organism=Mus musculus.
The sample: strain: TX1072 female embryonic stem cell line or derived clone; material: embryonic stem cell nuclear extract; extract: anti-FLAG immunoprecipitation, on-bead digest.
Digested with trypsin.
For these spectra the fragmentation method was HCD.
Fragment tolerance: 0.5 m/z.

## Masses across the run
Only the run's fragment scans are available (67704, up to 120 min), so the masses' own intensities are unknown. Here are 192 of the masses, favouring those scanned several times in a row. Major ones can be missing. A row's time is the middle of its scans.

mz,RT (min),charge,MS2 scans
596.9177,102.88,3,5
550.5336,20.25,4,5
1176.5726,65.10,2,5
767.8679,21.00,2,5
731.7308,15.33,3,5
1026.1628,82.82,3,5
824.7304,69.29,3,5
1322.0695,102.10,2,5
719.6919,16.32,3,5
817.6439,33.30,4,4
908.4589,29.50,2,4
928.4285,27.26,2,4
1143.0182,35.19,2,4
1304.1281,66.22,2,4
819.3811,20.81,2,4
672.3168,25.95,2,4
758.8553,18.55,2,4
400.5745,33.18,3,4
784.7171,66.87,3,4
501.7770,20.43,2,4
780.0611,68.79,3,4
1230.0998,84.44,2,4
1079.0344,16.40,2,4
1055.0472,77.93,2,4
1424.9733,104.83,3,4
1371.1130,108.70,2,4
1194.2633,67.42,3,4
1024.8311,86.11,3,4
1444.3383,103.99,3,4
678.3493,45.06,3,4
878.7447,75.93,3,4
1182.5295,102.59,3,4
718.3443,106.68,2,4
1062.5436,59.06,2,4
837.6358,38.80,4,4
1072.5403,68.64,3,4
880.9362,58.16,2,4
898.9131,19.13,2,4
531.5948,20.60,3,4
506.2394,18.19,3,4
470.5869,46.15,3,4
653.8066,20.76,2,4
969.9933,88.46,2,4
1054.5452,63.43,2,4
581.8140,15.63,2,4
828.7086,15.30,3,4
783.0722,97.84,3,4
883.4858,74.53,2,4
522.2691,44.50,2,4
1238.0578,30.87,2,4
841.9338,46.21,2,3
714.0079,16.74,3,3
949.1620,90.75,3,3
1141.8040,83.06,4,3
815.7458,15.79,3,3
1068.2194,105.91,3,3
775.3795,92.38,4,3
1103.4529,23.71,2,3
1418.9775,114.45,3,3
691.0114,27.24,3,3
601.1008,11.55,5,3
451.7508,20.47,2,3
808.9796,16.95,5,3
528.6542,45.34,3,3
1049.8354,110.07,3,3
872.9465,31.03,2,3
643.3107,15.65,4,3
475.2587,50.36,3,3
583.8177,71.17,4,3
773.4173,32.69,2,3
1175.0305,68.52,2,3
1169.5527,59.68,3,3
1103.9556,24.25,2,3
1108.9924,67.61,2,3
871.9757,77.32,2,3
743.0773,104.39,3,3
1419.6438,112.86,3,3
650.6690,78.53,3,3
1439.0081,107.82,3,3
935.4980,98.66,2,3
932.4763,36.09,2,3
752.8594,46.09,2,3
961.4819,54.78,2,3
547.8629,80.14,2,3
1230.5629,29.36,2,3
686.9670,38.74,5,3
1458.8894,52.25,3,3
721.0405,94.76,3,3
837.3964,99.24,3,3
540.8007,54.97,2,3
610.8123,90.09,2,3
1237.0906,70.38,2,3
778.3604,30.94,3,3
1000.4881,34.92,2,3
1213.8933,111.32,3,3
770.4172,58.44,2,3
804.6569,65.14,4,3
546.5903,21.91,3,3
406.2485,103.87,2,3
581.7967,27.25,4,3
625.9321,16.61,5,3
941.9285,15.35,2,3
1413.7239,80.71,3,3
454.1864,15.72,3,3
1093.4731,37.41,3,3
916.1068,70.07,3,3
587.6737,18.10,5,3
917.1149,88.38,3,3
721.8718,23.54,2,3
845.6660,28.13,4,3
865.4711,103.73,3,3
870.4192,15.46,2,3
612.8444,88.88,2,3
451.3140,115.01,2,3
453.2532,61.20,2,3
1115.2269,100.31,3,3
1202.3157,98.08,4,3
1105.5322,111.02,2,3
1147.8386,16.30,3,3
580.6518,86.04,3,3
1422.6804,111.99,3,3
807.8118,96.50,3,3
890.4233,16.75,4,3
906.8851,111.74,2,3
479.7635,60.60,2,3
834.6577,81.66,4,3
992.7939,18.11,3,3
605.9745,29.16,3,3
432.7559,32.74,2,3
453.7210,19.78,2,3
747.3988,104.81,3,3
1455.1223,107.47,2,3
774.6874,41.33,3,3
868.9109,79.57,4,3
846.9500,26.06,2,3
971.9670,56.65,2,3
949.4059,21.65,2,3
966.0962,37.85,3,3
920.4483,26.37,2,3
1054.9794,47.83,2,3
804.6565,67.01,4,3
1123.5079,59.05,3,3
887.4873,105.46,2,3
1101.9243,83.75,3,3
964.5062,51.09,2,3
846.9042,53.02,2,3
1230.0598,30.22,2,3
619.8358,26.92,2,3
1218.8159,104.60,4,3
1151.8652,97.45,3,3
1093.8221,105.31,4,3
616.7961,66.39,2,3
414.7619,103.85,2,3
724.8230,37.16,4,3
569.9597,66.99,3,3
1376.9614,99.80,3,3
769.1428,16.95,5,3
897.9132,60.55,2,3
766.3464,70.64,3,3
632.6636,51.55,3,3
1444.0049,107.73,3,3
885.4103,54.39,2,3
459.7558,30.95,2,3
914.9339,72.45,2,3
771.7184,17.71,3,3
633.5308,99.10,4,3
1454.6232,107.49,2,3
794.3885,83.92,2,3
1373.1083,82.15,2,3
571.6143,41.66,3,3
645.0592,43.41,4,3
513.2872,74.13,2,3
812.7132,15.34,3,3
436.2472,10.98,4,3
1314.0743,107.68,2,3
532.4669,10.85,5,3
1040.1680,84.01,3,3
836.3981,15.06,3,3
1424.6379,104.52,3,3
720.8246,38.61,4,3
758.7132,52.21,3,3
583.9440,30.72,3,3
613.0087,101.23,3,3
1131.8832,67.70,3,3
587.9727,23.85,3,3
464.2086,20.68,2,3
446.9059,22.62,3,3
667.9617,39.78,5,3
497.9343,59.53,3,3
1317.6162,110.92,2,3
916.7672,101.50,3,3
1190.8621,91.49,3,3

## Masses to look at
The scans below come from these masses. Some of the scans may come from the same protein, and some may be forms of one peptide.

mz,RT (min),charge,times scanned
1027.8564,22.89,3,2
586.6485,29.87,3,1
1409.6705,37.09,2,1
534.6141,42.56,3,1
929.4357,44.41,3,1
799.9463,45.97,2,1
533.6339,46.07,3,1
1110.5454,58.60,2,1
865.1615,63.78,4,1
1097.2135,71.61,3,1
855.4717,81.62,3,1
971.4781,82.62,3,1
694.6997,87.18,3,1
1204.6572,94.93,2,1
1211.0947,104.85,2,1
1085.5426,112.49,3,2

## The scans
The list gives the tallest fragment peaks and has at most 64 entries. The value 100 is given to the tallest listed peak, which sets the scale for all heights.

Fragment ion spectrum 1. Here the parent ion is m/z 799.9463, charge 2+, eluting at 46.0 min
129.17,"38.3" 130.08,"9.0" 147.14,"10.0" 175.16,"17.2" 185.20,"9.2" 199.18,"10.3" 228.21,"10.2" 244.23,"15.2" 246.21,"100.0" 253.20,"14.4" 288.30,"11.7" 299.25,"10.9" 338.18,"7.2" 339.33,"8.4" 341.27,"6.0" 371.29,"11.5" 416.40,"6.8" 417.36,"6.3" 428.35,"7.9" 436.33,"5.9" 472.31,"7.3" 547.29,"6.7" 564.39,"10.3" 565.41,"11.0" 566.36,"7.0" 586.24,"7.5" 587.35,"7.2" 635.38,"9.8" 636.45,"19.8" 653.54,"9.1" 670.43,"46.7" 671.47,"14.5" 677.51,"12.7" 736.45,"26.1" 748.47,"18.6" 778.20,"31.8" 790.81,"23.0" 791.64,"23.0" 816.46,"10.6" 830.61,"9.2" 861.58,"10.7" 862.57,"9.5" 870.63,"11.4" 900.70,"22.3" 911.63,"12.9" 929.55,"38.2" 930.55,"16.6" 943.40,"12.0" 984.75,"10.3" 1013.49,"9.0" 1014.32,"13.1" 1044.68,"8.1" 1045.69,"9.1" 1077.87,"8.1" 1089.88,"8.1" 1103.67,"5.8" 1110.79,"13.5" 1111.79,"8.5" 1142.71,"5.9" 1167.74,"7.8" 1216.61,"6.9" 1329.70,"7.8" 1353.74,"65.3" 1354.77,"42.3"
Ranking:
- IRLTADLSPGTIDAR [0.99]
From: LINE-1 type transposase domain-containing protein 1 (L1td1, Q587J6)
Peak assignments: 175.16 = y1; 246.21 = y2; 816.46 = y8; 929.55 = y9; 1044.68 = y10; 1216.61 = y12; 1329.70 = y13; 670.43 = b6; 870.63 = b8; 1353.74 = b13; 677.51 = b13^2; 228.21 = y2-H2O; 253.20 = b2-NH3; 653.54 = b6-NH3; 790.81 = parent-H2O^2; 671.47 = b6 isotope; 930.55 = y9 isotope; 1354.77 = b13 isotope

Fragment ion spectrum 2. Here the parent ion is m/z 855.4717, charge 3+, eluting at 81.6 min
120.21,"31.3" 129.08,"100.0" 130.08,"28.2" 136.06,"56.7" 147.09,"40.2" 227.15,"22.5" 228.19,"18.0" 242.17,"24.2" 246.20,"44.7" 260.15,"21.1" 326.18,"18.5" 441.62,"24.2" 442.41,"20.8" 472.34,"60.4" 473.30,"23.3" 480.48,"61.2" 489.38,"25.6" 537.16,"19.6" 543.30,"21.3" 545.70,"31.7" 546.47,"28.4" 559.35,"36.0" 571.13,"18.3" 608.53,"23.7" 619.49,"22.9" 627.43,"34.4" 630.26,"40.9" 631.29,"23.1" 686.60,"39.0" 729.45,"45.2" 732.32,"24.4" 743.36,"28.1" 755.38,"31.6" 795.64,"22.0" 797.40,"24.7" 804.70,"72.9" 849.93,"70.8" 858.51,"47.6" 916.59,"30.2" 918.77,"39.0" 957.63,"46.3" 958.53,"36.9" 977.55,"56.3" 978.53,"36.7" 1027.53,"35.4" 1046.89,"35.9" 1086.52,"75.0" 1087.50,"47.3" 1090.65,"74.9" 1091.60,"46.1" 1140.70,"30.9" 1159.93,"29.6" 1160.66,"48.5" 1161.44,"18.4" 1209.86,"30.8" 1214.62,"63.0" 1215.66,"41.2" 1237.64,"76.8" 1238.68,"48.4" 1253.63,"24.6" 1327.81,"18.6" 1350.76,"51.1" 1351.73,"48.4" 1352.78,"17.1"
Ranking:
- RIASDSLSFLFIKEVEVASPEVK [0.99]
From: LINE-1 type transposase domain-containing protein 1 (L1td1, Q587J6)
Peak assignments: 147.09 = y1; 246.20 = y2; 472.34 = y4; 559.35 = y5; 729.45 = y7; 858.51 = y8; 957.63 = y9; 1086.52 = y10; 1214.62 = y11; 1327.81 = y12; 543.30 = b5; 743.36 = b7; 977.55 = b9; 489.38 = b9^2; 1090.65 = b10; 1237.64 = b11; 619.49 = b11^2; 1350.76 = b12; 804.70 = b14^2; 918.77 = b16^2; 1046.89 = b19^2; 1159.93 = b21^2; 1209.86 = b22^2; 795.64 = b14-H2O^2; 242.17 = a2; 129.08 = y1-H2O or a1; 630.26 = b6 or y6; 120.21 = Imm-F; 473.30 = y4 isotope; 978.53 = b9 isotope; 1087.50 = y10 isotope; 1091.60 = b10 isotope; 1215.66 = y11 isotope; 1238.68 = b11 isotope; 1351.73 = b12 isotope

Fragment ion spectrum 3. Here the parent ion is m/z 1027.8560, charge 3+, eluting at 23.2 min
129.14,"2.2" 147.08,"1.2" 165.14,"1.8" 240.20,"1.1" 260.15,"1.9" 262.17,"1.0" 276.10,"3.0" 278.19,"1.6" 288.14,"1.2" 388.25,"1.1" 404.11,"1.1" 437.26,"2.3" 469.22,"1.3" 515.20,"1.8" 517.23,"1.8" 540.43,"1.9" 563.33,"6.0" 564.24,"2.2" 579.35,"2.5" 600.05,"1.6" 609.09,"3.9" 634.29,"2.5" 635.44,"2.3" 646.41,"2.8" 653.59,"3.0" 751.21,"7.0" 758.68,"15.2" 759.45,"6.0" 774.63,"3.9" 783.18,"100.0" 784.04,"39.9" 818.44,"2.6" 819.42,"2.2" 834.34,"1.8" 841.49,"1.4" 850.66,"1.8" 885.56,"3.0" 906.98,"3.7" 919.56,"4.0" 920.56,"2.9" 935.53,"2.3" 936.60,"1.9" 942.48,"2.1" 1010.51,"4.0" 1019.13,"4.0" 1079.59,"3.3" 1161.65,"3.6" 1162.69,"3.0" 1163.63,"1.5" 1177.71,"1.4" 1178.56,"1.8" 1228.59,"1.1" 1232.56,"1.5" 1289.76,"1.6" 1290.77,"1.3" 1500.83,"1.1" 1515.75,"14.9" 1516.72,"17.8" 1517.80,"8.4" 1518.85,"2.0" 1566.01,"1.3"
Ranking: unassigned

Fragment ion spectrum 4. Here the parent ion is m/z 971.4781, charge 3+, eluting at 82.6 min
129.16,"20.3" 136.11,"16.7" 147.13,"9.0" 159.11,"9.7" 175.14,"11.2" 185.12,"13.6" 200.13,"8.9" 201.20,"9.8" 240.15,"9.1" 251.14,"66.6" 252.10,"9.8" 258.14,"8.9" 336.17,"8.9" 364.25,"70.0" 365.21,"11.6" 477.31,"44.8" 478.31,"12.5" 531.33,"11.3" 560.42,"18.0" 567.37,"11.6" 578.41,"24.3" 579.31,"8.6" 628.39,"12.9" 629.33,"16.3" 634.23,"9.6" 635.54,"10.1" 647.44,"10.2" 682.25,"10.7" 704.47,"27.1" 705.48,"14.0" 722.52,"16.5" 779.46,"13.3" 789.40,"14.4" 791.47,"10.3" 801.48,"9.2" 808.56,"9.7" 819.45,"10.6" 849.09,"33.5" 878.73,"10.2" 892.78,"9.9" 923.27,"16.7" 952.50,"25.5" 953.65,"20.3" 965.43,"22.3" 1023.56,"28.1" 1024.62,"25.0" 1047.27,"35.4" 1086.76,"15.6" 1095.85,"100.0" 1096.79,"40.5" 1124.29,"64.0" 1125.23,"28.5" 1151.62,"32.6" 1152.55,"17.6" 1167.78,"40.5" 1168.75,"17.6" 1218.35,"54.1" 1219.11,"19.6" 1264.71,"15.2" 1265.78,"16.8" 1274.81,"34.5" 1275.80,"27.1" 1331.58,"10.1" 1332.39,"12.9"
Ranking:
- [+43.0058]-AHLLTSGPPPDEQDFIQAYEEVREK [0.80]
From: Isoform PLEC-1F of Plectin (Plec, Q9QXS1-13), if the peptide is right
Peak assignments: 147.13 = y1; 531.33 = y4; 789.40 = y6; 952.50 = y7; 1023.56 = y8; 1151.62 = y9; 1264.71 = y10; 892.78 = y14^2; 1047.27 = y17^2; 1095.85 = y18^2; 1124.29 = y19^2; 1167.78 = y20^2; 1218.35 = y21^2; 1274.81 = y22^2; 1331.58 = y23^2; 129.16 = y1-H2O; 258.14 = y2-H2O; 1265.78 = y22-H2O^2; 136.11 = Imm-Y; 1152.55 = y9 isotope

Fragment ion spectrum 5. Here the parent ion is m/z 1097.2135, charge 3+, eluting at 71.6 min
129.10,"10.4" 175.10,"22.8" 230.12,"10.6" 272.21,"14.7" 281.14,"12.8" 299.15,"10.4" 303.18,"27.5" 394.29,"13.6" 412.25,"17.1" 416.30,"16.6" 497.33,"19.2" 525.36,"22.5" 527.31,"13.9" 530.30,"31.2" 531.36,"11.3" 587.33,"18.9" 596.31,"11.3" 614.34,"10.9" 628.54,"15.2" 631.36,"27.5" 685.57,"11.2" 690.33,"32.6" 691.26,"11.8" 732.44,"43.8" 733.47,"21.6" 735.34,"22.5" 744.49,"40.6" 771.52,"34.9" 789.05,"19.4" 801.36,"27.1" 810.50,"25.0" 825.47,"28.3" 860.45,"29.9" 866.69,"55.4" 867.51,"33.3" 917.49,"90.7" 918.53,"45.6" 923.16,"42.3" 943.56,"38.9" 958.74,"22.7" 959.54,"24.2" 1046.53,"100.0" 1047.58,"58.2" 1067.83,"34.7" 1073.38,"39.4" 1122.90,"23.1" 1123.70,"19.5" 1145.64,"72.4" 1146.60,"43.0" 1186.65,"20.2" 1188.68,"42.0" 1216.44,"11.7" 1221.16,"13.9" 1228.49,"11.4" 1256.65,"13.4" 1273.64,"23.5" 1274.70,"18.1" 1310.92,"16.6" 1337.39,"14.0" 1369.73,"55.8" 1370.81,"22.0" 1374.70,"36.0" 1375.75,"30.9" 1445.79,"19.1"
Ranking:
- VREAMCPGVSGEDSSLLLATQVEGQTTNLQR [0.99]
From: Junction plakoglobin (Jup, Q02257)
Peak assignments: 175.10 = y1; 303.18 = y2; 416.30 = y3; 530.30 = y4; 631.36 = y5; 732.44 = y6; 860.45 = y7; 917.49 = y8; 1046.53 = y9; 1145.64 = y10; 1273.64 = y11; 1374.70 = y12; 1445.79 = y13; 587.33 = b5; 690.33 = b6; 394.29 = b7^2; 943.56 = b9; 1216.44 = b12; 866.69 = b17^2; 923.16 = b18^2; 958.74 = b19^2; 1073.38 = b21^2; 1122.90 = b22^2; 614.34 = y5-NH3; 1256.65 = y11-NH3; 744.49 = b15-H2O^2; 801.36 = b16-NH3^2 or b16-H2O^2; 531.36 = y4 isotope; 691.26 = b6 isotope; 733.47 = y6 isotope; 918.53 = y8 isotope; 1047.58 = y9 isotope; 1146.60 = y10 isotope; 1274.70 = y11 isotope; 1375.75 = y12 isotope

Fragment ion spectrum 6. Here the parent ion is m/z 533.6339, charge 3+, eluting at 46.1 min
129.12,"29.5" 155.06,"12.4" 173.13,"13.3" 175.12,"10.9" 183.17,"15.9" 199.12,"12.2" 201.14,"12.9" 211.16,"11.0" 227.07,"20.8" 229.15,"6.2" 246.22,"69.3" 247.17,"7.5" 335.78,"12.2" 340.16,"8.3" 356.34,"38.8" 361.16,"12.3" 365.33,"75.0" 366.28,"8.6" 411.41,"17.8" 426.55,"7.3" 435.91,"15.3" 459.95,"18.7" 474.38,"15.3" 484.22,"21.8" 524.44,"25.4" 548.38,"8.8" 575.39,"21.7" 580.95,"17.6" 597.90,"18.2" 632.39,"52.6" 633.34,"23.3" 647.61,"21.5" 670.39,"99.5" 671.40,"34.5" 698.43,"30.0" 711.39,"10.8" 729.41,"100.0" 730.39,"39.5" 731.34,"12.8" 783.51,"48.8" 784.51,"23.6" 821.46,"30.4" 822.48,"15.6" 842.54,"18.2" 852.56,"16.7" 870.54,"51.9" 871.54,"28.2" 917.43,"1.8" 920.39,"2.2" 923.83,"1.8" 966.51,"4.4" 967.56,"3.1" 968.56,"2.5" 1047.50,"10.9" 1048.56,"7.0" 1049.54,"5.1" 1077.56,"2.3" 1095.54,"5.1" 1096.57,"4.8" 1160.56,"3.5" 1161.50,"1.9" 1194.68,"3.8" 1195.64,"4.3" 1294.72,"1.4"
Same neutral mass as scan 1, in a different charge state and at about the same time. Recurring here: scan 1's b6, b8, y1 and y2.
Ranking:
- IRLTADLSPGTIDAR [0.99]
From: LINE-1 type transposase domain-containing protein 1 (L1td1, Q587J6)
Peak assignments: 175.12 = y1; 246.22 = y2; 361.16 = y3; 474.38 = y4; 575.39 = y5; 632.39 = y6; 729.41 = y7; 365.33 = y7^2; 670.39 = b6; 335.78 = b6^2; 783.51 = b7; 870.54 = b8; 435.91 = b8^2; 229.15 = y2-NH3; 711.39 = y7-H2O; 356.34 = y7-H2O^2; 852.56 = b8-H2O; 484.22 = b9^2 or b4; 633.34 = y6 isotope; 671.40 = b6 isotope; 730.39 = y7 isotope; 784.51 = b7 isotope; 871.54 = b8 isotope

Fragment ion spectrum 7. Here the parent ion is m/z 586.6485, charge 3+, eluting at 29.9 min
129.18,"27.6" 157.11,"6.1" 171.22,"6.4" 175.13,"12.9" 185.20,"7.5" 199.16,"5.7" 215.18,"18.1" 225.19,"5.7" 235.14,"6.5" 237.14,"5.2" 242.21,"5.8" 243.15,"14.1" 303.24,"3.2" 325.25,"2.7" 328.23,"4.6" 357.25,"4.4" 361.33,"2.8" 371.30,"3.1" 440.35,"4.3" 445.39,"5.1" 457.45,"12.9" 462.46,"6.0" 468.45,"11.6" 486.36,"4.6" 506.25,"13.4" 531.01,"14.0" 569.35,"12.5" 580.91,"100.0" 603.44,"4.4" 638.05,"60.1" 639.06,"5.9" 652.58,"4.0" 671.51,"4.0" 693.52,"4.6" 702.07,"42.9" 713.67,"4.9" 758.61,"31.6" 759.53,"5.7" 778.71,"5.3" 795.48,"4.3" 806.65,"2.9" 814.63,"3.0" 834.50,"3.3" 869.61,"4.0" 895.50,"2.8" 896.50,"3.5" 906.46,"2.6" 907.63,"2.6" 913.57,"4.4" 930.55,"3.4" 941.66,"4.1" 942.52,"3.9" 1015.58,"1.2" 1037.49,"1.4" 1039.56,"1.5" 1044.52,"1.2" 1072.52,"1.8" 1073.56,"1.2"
Ranking:
- ELLKDVFPQNEGGRR [0.99]
From: LINE-1 type transposase domain-containing protein 1 (L1td1, Q587J6)
Peak assignments: 175.13 = y1; 445.39 = y4; 913.57 = y8; 457.45 = y8^2; 531.01 = y9^2; 638.05 = y11^2; 702.07 = y12^2; 468.45 = y12^3; 758.61 = y13^2; 506.25 = y13^3; 243.15 = b2; 371.30 = y3-NH3; 895.50 = y8-H2O; 225.19 = b2-H2O; 215.18 = a2; 328.23 = a3

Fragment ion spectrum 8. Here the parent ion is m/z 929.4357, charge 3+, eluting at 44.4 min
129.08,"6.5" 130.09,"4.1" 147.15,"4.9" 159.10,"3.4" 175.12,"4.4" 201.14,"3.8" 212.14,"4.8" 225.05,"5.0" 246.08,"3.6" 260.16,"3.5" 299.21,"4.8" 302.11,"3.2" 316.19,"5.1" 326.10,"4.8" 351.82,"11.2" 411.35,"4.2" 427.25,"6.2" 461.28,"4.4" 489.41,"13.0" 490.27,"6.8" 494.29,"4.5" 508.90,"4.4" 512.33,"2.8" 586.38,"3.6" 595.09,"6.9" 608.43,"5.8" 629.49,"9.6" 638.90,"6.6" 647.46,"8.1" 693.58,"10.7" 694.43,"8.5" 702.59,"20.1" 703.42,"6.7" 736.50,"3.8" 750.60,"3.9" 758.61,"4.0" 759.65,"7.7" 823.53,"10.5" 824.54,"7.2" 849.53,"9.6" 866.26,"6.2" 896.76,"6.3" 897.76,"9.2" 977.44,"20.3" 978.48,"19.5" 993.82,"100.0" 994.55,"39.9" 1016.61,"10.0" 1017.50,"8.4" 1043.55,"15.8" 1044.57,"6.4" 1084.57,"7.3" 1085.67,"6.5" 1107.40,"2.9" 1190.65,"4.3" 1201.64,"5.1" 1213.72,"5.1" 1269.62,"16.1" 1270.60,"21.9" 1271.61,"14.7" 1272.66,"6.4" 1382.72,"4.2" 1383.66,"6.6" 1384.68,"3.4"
Ranking:
- HSTPHAAFQPN[+0.9840]SQIGEEMSQNSFIK [0.30]
- HSTPHAAFQPNSQIGEEMSQ[+0.9840]NSFIK [0.20]
- HSTPHAAFQ[+0.9840]PNSQIGEEMSQNSFIK [0.20]
- HSTPHAAFQPNSQIGEEMSQNSFIK selected as M+1 [0.05]
From: Apoptotic chromatin condensation inducer in the nucleus (Acin1, Q9JIX8), if the peptide is right
Peak assignments, taking the likeliest candidate: 147.15 = y1; 260.16 = y2; 494.29 = y4; 608.43 = y5; 736.50 = y6; 823.53 = y7; 1269.62 = y11; 1382.72 = y12; 225.05 = b2; 326.10 = b3; 212.14 = b4^2; 316.19 = b6^2; 351.82 = b7^2; 849.53 = b8; 977.44 = b9; 489.41 = b9^2; 638.90 = b12^2; 1190.65 = b22^2; 702.59 = b7 or b13^2; 824.54 = y7 isotope

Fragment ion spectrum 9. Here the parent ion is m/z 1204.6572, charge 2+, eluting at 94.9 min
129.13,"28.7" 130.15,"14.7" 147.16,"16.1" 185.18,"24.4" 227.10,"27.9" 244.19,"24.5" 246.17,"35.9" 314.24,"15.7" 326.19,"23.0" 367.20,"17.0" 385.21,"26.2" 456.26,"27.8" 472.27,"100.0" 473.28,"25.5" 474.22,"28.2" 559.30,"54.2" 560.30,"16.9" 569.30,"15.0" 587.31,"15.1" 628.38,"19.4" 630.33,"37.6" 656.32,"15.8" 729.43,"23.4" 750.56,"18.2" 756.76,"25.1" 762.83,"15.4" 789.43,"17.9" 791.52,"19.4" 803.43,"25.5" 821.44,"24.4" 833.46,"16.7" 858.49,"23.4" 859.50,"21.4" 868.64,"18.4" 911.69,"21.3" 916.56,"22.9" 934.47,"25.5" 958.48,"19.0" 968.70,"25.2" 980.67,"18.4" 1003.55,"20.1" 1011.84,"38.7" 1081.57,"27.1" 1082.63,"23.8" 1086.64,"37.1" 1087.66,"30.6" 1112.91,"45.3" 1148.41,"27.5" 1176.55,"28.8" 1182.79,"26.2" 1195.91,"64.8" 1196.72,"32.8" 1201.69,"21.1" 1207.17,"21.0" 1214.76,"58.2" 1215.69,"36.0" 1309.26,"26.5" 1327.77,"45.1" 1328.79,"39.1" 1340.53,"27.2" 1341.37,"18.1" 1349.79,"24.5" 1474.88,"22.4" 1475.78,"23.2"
Relative to scan 2, this peptide measures about 156.09 Da lighter. Shared peaks include that scan's y2, y4, y5, y7, y8, y10, y11 and y12. Moved by the same mass: scan 2's b7 to 587.31 (b6 here), b9 to 821.44 (b8 here), b10 to 934.47 (b9 here), b11 to 1081.57 (b10 here).
Ranking:
- IASDSLSFLFIKEVEVASPEVK [0.99]
From: LINE-1 type transposase domain-containing protein 1 (L1td1, Q587J6)
Peak assignments: 147.16 = y1; 246.17 = y2; 472.27 = y4; 559.30 = y5; 630.33 = y6; 729.43 = y7; 858.49 = y8; 1086.64 = y10; 1214.76 = y11; 1327.77 = y12; 1474.88 = y13; 911.69 = y16^2; 1011.84 = y18^2; 1112.91 = y20^2; 1148.41 = y21^2; 185.18 = b2; 474.22 = b5; 587.31 = b6; 821.44 = b8; 934.47 = b9; 1081.57 = b10; 129.13 = y1-H2O; 456.26 = b5-H2O; 569.30 = b6-H2O; 656.32 = b7-H2O; 803.43 = b8-H2O; 916.56 = b9-H2O; 1176.55 = b11-H2O; 244.19 = a3; 1195.91 = parent-H2O^2; 473.28 = y4 isotope; 560.30 = y5 isotope; 1087.66 = y10 isotope; 1215.69 = y11 isotope; 1328.79 = y12 isotope; 1475.78 = y13 isotope

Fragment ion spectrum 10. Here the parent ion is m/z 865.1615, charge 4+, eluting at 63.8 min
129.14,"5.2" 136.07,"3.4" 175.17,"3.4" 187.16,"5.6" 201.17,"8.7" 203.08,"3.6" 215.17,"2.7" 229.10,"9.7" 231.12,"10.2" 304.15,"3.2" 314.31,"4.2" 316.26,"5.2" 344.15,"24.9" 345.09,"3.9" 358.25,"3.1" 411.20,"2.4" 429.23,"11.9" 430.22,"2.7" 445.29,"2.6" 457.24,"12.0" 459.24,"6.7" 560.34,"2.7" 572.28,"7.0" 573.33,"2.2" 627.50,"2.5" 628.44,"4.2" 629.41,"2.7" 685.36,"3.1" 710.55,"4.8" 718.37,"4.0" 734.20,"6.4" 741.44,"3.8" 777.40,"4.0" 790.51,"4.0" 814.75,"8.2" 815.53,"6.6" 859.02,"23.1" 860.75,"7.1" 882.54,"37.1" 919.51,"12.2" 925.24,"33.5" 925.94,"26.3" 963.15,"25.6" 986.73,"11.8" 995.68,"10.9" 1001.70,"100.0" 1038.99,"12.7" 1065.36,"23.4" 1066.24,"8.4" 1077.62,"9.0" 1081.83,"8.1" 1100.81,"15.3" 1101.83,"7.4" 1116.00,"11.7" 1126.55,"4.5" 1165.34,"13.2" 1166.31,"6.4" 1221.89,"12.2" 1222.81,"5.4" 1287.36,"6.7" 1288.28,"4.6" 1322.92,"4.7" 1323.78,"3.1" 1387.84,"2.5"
Ranking:
- [+42.0106]-ADDIDIEAMLEAPYKKDENKLNSANGHEER [0.99]
From: RNA-binding protein 39 (Rbm39, Q8VH51)
Peak assignments: 175.17 = y1; 304.15 = y2; 627.50 = y5; 314.31 = y5^2; 741.44 = y6; 1126.55 = y10; 1065.36 = y18^2; 710.55 = y18^3; 1100.81 = y19^2; 734.20 = y19^3; 1165.34 = y20^2; 1221.89 = y21^2; 1287.36 = y22^2; 1322.92 = y23^2; 925.24 = y24^3; 963.15 = y25^3; 1038.99 = y27^3; 1077.62 = y28^3; 1116.00 = y29^3; 229.10 = b2; 344.15 = b3; 457.24 = b4; 572.28 = b5; 685.36 = b6; 201.17 = a2; 316.26 = a3; 429.23 = a4; 882.54 = y23^3 or y8-NH3; 860.75 = parent-H2O^4; 136.07 = Imm-Y; 573.33 = b5 isotope

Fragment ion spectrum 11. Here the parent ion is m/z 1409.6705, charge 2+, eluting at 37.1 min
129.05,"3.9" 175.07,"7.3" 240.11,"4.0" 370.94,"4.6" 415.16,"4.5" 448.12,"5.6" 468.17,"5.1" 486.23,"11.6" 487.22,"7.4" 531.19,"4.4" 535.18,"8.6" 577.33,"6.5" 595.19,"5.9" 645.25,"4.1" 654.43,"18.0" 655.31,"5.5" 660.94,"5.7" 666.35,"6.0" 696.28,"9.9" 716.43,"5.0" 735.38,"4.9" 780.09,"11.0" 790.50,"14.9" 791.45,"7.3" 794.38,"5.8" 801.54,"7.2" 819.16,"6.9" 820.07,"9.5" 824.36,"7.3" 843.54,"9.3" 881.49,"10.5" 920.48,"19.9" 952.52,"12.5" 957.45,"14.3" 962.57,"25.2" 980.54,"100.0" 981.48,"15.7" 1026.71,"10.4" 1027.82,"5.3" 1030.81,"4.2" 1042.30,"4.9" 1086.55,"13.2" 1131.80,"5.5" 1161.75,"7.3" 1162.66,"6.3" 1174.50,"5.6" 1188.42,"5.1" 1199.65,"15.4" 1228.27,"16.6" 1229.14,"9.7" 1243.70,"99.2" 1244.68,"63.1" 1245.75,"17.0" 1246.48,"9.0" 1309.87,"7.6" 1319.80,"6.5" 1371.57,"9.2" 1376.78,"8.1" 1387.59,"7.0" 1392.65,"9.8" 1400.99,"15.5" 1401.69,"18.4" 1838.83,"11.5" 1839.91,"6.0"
Ranking:
- KTTTYTQGVPQNQGDLEYQMSTTAR [0.99]
From: Junction plakoglobin (Jup, Q02257)
Peak assignments: 175.07 = y1; 535.18 = y5; 666.35 = y6; 794.38 = y7; 957.45 = y8; 1086.55 = y9; 1199.65 = y10; 1371.57 = y12; 1838.83 = y16; 595.19 = b5; 696.28 = b6; 824.36 = b7; 881.49 = b8; 980.54 = b9; 1319.80 = b12; 415.16 = b4-NH3; 577.33 = b5-H2O; 962.57 = b9-H2O; 952.52 = a9; 1400.99 = parent-H2O^2; 981.48 = b9 isotope; 1839.91 = y16 isotope

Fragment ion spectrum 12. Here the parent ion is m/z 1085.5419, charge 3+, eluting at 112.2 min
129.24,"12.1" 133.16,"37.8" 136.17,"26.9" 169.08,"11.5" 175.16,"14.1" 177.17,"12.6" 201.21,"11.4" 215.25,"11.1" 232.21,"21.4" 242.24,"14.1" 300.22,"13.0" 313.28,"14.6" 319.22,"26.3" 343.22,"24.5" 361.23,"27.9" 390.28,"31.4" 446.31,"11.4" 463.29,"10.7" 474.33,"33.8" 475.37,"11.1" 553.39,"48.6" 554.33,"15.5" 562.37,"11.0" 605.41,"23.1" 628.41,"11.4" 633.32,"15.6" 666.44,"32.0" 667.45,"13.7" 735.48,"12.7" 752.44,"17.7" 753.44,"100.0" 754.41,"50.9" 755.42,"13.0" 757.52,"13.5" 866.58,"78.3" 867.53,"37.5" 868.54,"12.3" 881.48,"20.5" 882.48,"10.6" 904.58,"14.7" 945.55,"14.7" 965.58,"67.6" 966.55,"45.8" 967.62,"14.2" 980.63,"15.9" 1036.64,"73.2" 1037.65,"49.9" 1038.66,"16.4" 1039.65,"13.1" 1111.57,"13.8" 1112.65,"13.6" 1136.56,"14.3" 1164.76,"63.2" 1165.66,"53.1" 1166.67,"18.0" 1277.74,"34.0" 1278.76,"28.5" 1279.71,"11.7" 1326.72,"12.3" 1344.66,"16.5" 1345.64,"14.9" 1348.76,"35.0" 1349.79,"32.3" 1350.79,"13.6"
Ranking: unknown

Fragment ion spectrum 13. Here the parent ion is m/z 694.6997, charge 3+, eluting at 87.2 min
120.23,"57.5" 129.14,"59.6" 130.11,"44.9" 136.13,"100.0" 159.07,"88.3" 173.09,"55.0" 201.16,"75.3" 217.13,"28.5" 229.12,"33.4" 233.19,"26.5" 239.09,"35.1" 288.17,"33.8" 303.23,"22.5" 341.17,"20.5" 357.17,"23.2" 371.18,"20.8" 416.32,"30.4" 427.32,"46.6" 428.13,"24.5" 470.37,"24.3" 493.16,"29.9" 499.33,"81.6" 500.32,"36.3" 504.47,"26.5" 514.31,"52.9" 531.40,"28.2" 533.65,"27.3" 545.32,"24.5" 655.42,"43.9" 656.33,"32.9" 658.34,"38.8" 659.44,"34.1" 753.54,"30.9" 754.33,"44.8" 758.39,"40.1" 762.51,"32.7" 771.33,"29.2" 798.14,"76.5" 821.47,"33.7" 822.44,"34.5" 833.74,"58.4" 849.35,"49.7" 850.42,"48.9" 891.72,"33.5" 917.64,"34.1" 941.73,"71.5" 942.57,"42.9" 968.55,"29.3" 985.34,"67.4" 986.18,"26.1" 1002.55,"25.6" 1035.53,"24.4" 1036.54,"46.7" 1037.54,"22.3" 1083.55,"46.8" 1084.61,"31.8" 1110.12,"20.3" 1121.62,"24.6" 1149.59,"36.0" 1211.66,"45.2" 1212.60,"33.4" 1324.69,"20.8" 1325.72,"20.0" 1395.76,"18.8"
Ranking:
- LSTDAAQALQDFYLELRK [0.99]
From: DNA helicase MCM8 (Mcm8, Q9CWV1)
Peak assignments: 303.23 = y2; 416.32 = y3; 545.32 = y4; 658.34 = y5; 821.47 = y6; 968.55 = y7; 1083.55 = y8; 1211.66 = y9; 1324.69 = y10; 1395.76 = y11; 762.51 = y12^2; 798.14 = y13^2; 941.73 = y16^2; 985.34 = y17^2; 201.16 = b2; 758.39 = b8; 129.14 = y1-H2O; 427.32 = b9-H2O^2; 173.09 = a2; 833.74 = y14^2 or b15^2; 120.23 = Imm-F; 136.13 = Imm-Y; 1084.61 = y8 isotope; 1212.60 = y9 isotope; 1325.72 = y10 isotope

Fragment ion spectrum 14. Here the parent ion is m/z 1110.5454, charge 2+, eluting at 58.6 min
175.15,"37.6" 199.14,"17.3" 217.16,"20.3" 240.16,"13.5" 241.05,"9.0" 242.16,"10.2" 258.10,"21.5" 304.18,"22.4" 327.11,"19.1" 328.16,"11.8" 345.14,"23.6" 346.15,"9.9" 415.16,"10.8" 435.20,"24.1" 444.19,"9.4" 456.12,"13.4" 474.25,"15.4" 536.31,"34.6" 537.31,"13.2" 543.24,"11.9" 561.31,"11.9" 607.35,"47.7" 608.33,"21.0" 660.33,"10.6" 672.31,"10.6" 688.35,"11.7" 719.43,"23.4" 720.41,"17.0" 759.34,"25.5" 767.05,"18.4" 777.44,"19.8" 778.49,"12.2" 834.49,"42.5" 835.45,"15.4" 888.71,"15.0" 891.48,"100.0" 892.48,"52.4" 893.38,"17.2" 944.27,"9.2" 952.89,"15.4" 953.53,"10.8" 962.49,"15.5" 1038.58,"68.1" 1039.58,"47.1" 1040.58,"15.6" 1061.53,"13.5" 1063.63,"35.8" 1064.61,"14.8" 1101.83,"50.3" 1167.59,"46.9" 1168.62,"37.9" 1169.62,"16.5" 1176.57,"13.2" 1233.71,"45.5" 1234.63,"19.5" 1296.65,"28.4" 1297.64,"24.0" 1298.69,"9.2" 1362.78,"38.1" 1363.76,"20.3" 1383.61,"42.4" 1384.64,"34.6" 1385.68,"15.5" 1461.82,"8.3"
Ranking:
- VSEQEDAVEGLTKDTMQLAR [0.99]
From: LINE-1 type transposase domain-containing protein 1 (L1td1, Q587J6)
Peak assignments: 175.15 = y1; 719.43 = y6; 834.49 = y7; 962.49 = y8; 1063.63 = y9; 1176.57 = y10; 1233.71 = y11; 1362.78 = y12; 1461.82 = y13; 767.05 = y14^2; 444.19 = b4; 688.35 = b6; 759.34 = b7; 660.33 = a6; 1101.83 = parent-H2O^2; 835.45 = y7 isotope; 1064.61 = y9 isotope; 1234.63 = y11 isotope; 1363.76 = y12 isotope

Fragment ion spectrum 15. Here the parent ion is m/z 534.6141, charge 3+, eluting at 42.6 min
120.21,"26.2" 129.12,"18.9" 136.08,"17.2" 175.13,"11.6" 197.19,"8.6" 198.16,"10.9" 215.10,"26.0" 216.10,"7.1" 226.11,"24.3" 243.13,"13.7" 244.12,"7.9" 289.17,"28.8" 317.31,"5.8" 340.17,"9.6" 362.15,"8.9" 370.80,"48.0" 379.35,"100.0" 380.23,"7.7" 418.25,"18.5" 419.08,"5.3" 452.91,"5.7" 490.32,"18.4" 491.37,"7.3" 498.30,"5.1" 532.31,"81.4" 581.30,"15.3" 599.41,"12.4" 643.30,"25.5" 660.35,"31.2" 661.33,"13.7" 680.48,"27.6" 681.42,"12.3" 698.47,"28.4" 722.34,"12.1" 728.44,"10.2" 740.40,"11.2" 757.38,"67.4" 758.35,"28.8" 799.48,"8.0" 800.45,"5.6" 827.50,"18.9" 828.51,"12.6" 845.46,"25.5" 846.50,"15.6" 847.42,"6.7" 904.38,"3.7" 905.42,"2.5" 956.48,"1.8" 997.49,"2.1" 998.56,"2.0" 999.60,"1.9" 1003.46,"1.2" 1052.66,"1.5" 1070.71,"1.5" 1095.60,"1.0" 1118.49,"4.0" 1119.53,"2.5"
Compared with scan 7, this peptide measures about 156.10 Da lighter. The peaks in common include scan 7's b2 and y1. Shifted by that mass, divided by the ion's charge: scan 7's y4 to 289.17 (y3 here), y8 to 757.38 (y7 here), y8^2 to 379.35 (y7^2 here), y9^2 to 452.91 (y8^2 here).
Ranking:
- ELLKDVFPQNEGGR [0.99]
From: LINE-1 type transposase domain-containing protein 1 (L1td1, Q587J6)
Peak assignments: 175.13 = y1; 289.17 = y3; 418.25 = y4; 532.31 = y5; 660.35 = y6; 757.38 = y7; 379.35 = y7^2; 904.38 = y8; 452.91 = y8^2; 1003.46 = y9; 1118.49 = y10; 243.13 = b2; 599.41 = b5; 698.47 = b6; 845.46 = b7; 1070.71 = b9; 643.30 = y6-NH3; 740.40 = y7-NH3; 581.30 = b5-H2O; 827.50 = b7-H2O; 1052.66 = b9-H2O; 215.10 = a2 or y2-NH3; 680.48 = b6-H2O or y12^2; 120.21 = Imm-F; 419.08 = y4 isotope; 661.33 = y6 isotope; 758.35 = y7 isotope; 828.51 = b7-H2O isotope; 846.50 = b7 isotope; 905.42 = y8 isotope; 1119.53 = y10 isotope

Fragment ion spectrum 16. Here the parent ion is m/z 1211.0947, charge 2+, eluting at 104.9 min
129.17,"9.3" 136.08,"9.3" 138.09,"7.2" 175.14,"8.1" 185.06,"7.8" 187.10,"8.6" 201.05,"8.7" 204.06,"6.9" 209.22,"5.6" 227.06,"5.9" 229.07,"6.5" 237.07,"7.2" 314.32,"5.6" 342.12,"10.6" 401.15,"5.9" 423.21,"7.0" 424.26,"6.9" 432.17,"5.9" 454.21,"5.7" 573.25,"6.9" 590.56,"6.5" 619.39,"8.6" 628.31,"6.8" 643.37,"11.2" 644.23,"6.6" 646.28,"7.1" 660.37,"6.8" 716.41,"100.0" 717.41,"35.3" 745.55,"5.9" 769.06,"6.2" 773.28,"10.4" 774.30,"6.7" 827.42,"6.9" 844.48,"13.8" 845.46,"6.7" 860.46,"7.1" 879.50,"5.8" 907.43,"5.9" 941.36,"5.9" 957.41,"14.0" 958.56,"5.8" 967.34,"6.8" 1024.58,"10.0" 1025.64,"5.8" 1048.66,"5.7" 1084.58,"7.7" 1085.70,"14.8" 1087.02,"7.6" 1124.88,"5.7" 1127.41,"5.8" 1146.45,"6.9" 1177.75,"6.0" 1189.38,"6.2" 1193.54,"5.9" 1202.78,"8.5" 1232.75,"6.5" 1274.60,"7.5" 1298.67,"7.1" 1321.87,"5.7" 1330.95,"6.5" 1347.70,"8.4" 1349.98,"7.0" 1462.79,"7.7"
Ranking:
- LSCQPMLSVDDFQLQPPVTFR [0.90]
From: Nucleoplasmin-3 (Npm3, Q9CPP0)
Peak assignments: 175.14 = y1; 423.21 = y3; 619.39 = y5; 716.41 = y6; 844.48 = y7; 957.41 = y8; 1085.70 = y9; 1232.75 = y10; 1347.70 = y11; 1462.79 = y12; 201.05 = b2; 432.17 = b4; 660.37 = b6; 773.28 = b7; 860.46 = b8; 827.42 = y7-NH3; 643.37 = b6-NH3; 717.41 = y6 isotope; 774.30 = b7 isotope; 845.46 = y7 isotope; 958.56 = y8 isotope

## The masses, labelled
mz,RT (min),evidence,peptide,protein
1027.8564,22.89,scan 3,unknown,-
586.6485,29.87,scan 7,ELLKDVFPQNEGGRR,L1td1
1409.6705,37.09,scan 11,KTTTYTQGVPQNQGDLEYQMSTTAR,Jup
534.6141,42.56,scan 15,ELLKDVFPQNEGGR,L1td1
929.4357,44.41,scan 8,HSTPHAAFQPN[+0.9840]SQIGEEMSQNSFIK (only a guess),"Acin1, if the peptide is right"
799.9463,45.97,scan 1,IRLTADLSPGTIDAR,L1td1
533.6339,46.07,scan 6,IRLTADLSPGTIDAR,L1td1
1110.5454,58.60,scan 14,VSEQEDAVEGLTKDTMQLAR,L1td1
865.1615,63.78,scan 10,[+42.0106]-ADDIDIEAMLEAPYKKDENKLNSANGHEER,Rbm39
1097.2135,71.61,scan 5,VREAMCPGVSGEDSSLLLATQVEGQTTNLQR,Jup
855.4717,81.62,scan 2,RIASDSLSFLFIKEVEVASPEVK,L1td1
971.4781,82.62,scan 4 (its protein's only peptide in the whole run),[+43.0058]-AHLLTSGPPPDEQDFIQAYEEVREK (uncertain),"Plec, if the peptide is right (rests on one peptide)"
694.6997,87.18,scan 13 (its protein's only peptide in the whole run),LSTDAAQALQDFYLELRK,Mcm8 (rests on one peptide)
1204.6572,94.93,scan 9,IASDSLSFLFIKEVEVASPEVK,L1td1
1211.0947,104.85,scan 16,LSCQPMLSVDDFQLQPPVTFR,Npm3
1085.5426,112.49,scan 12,unknown,-

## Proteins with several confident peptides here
- Scans 1, 2, 6, 7, 9, 14 and 15: 6 peptides of LINE-1 type transposase domain-containing protein 1 (L1td1, Q587J6). These scans cover residues 271-285, 305-327, 582-601 and 708-722 of its 782 residues.
- Scans 5 and 11: 2 peptides of Junction plakoglobin (Jup, Q02257). These scans cover residues 57-81 and 85-115 of its 745 residues.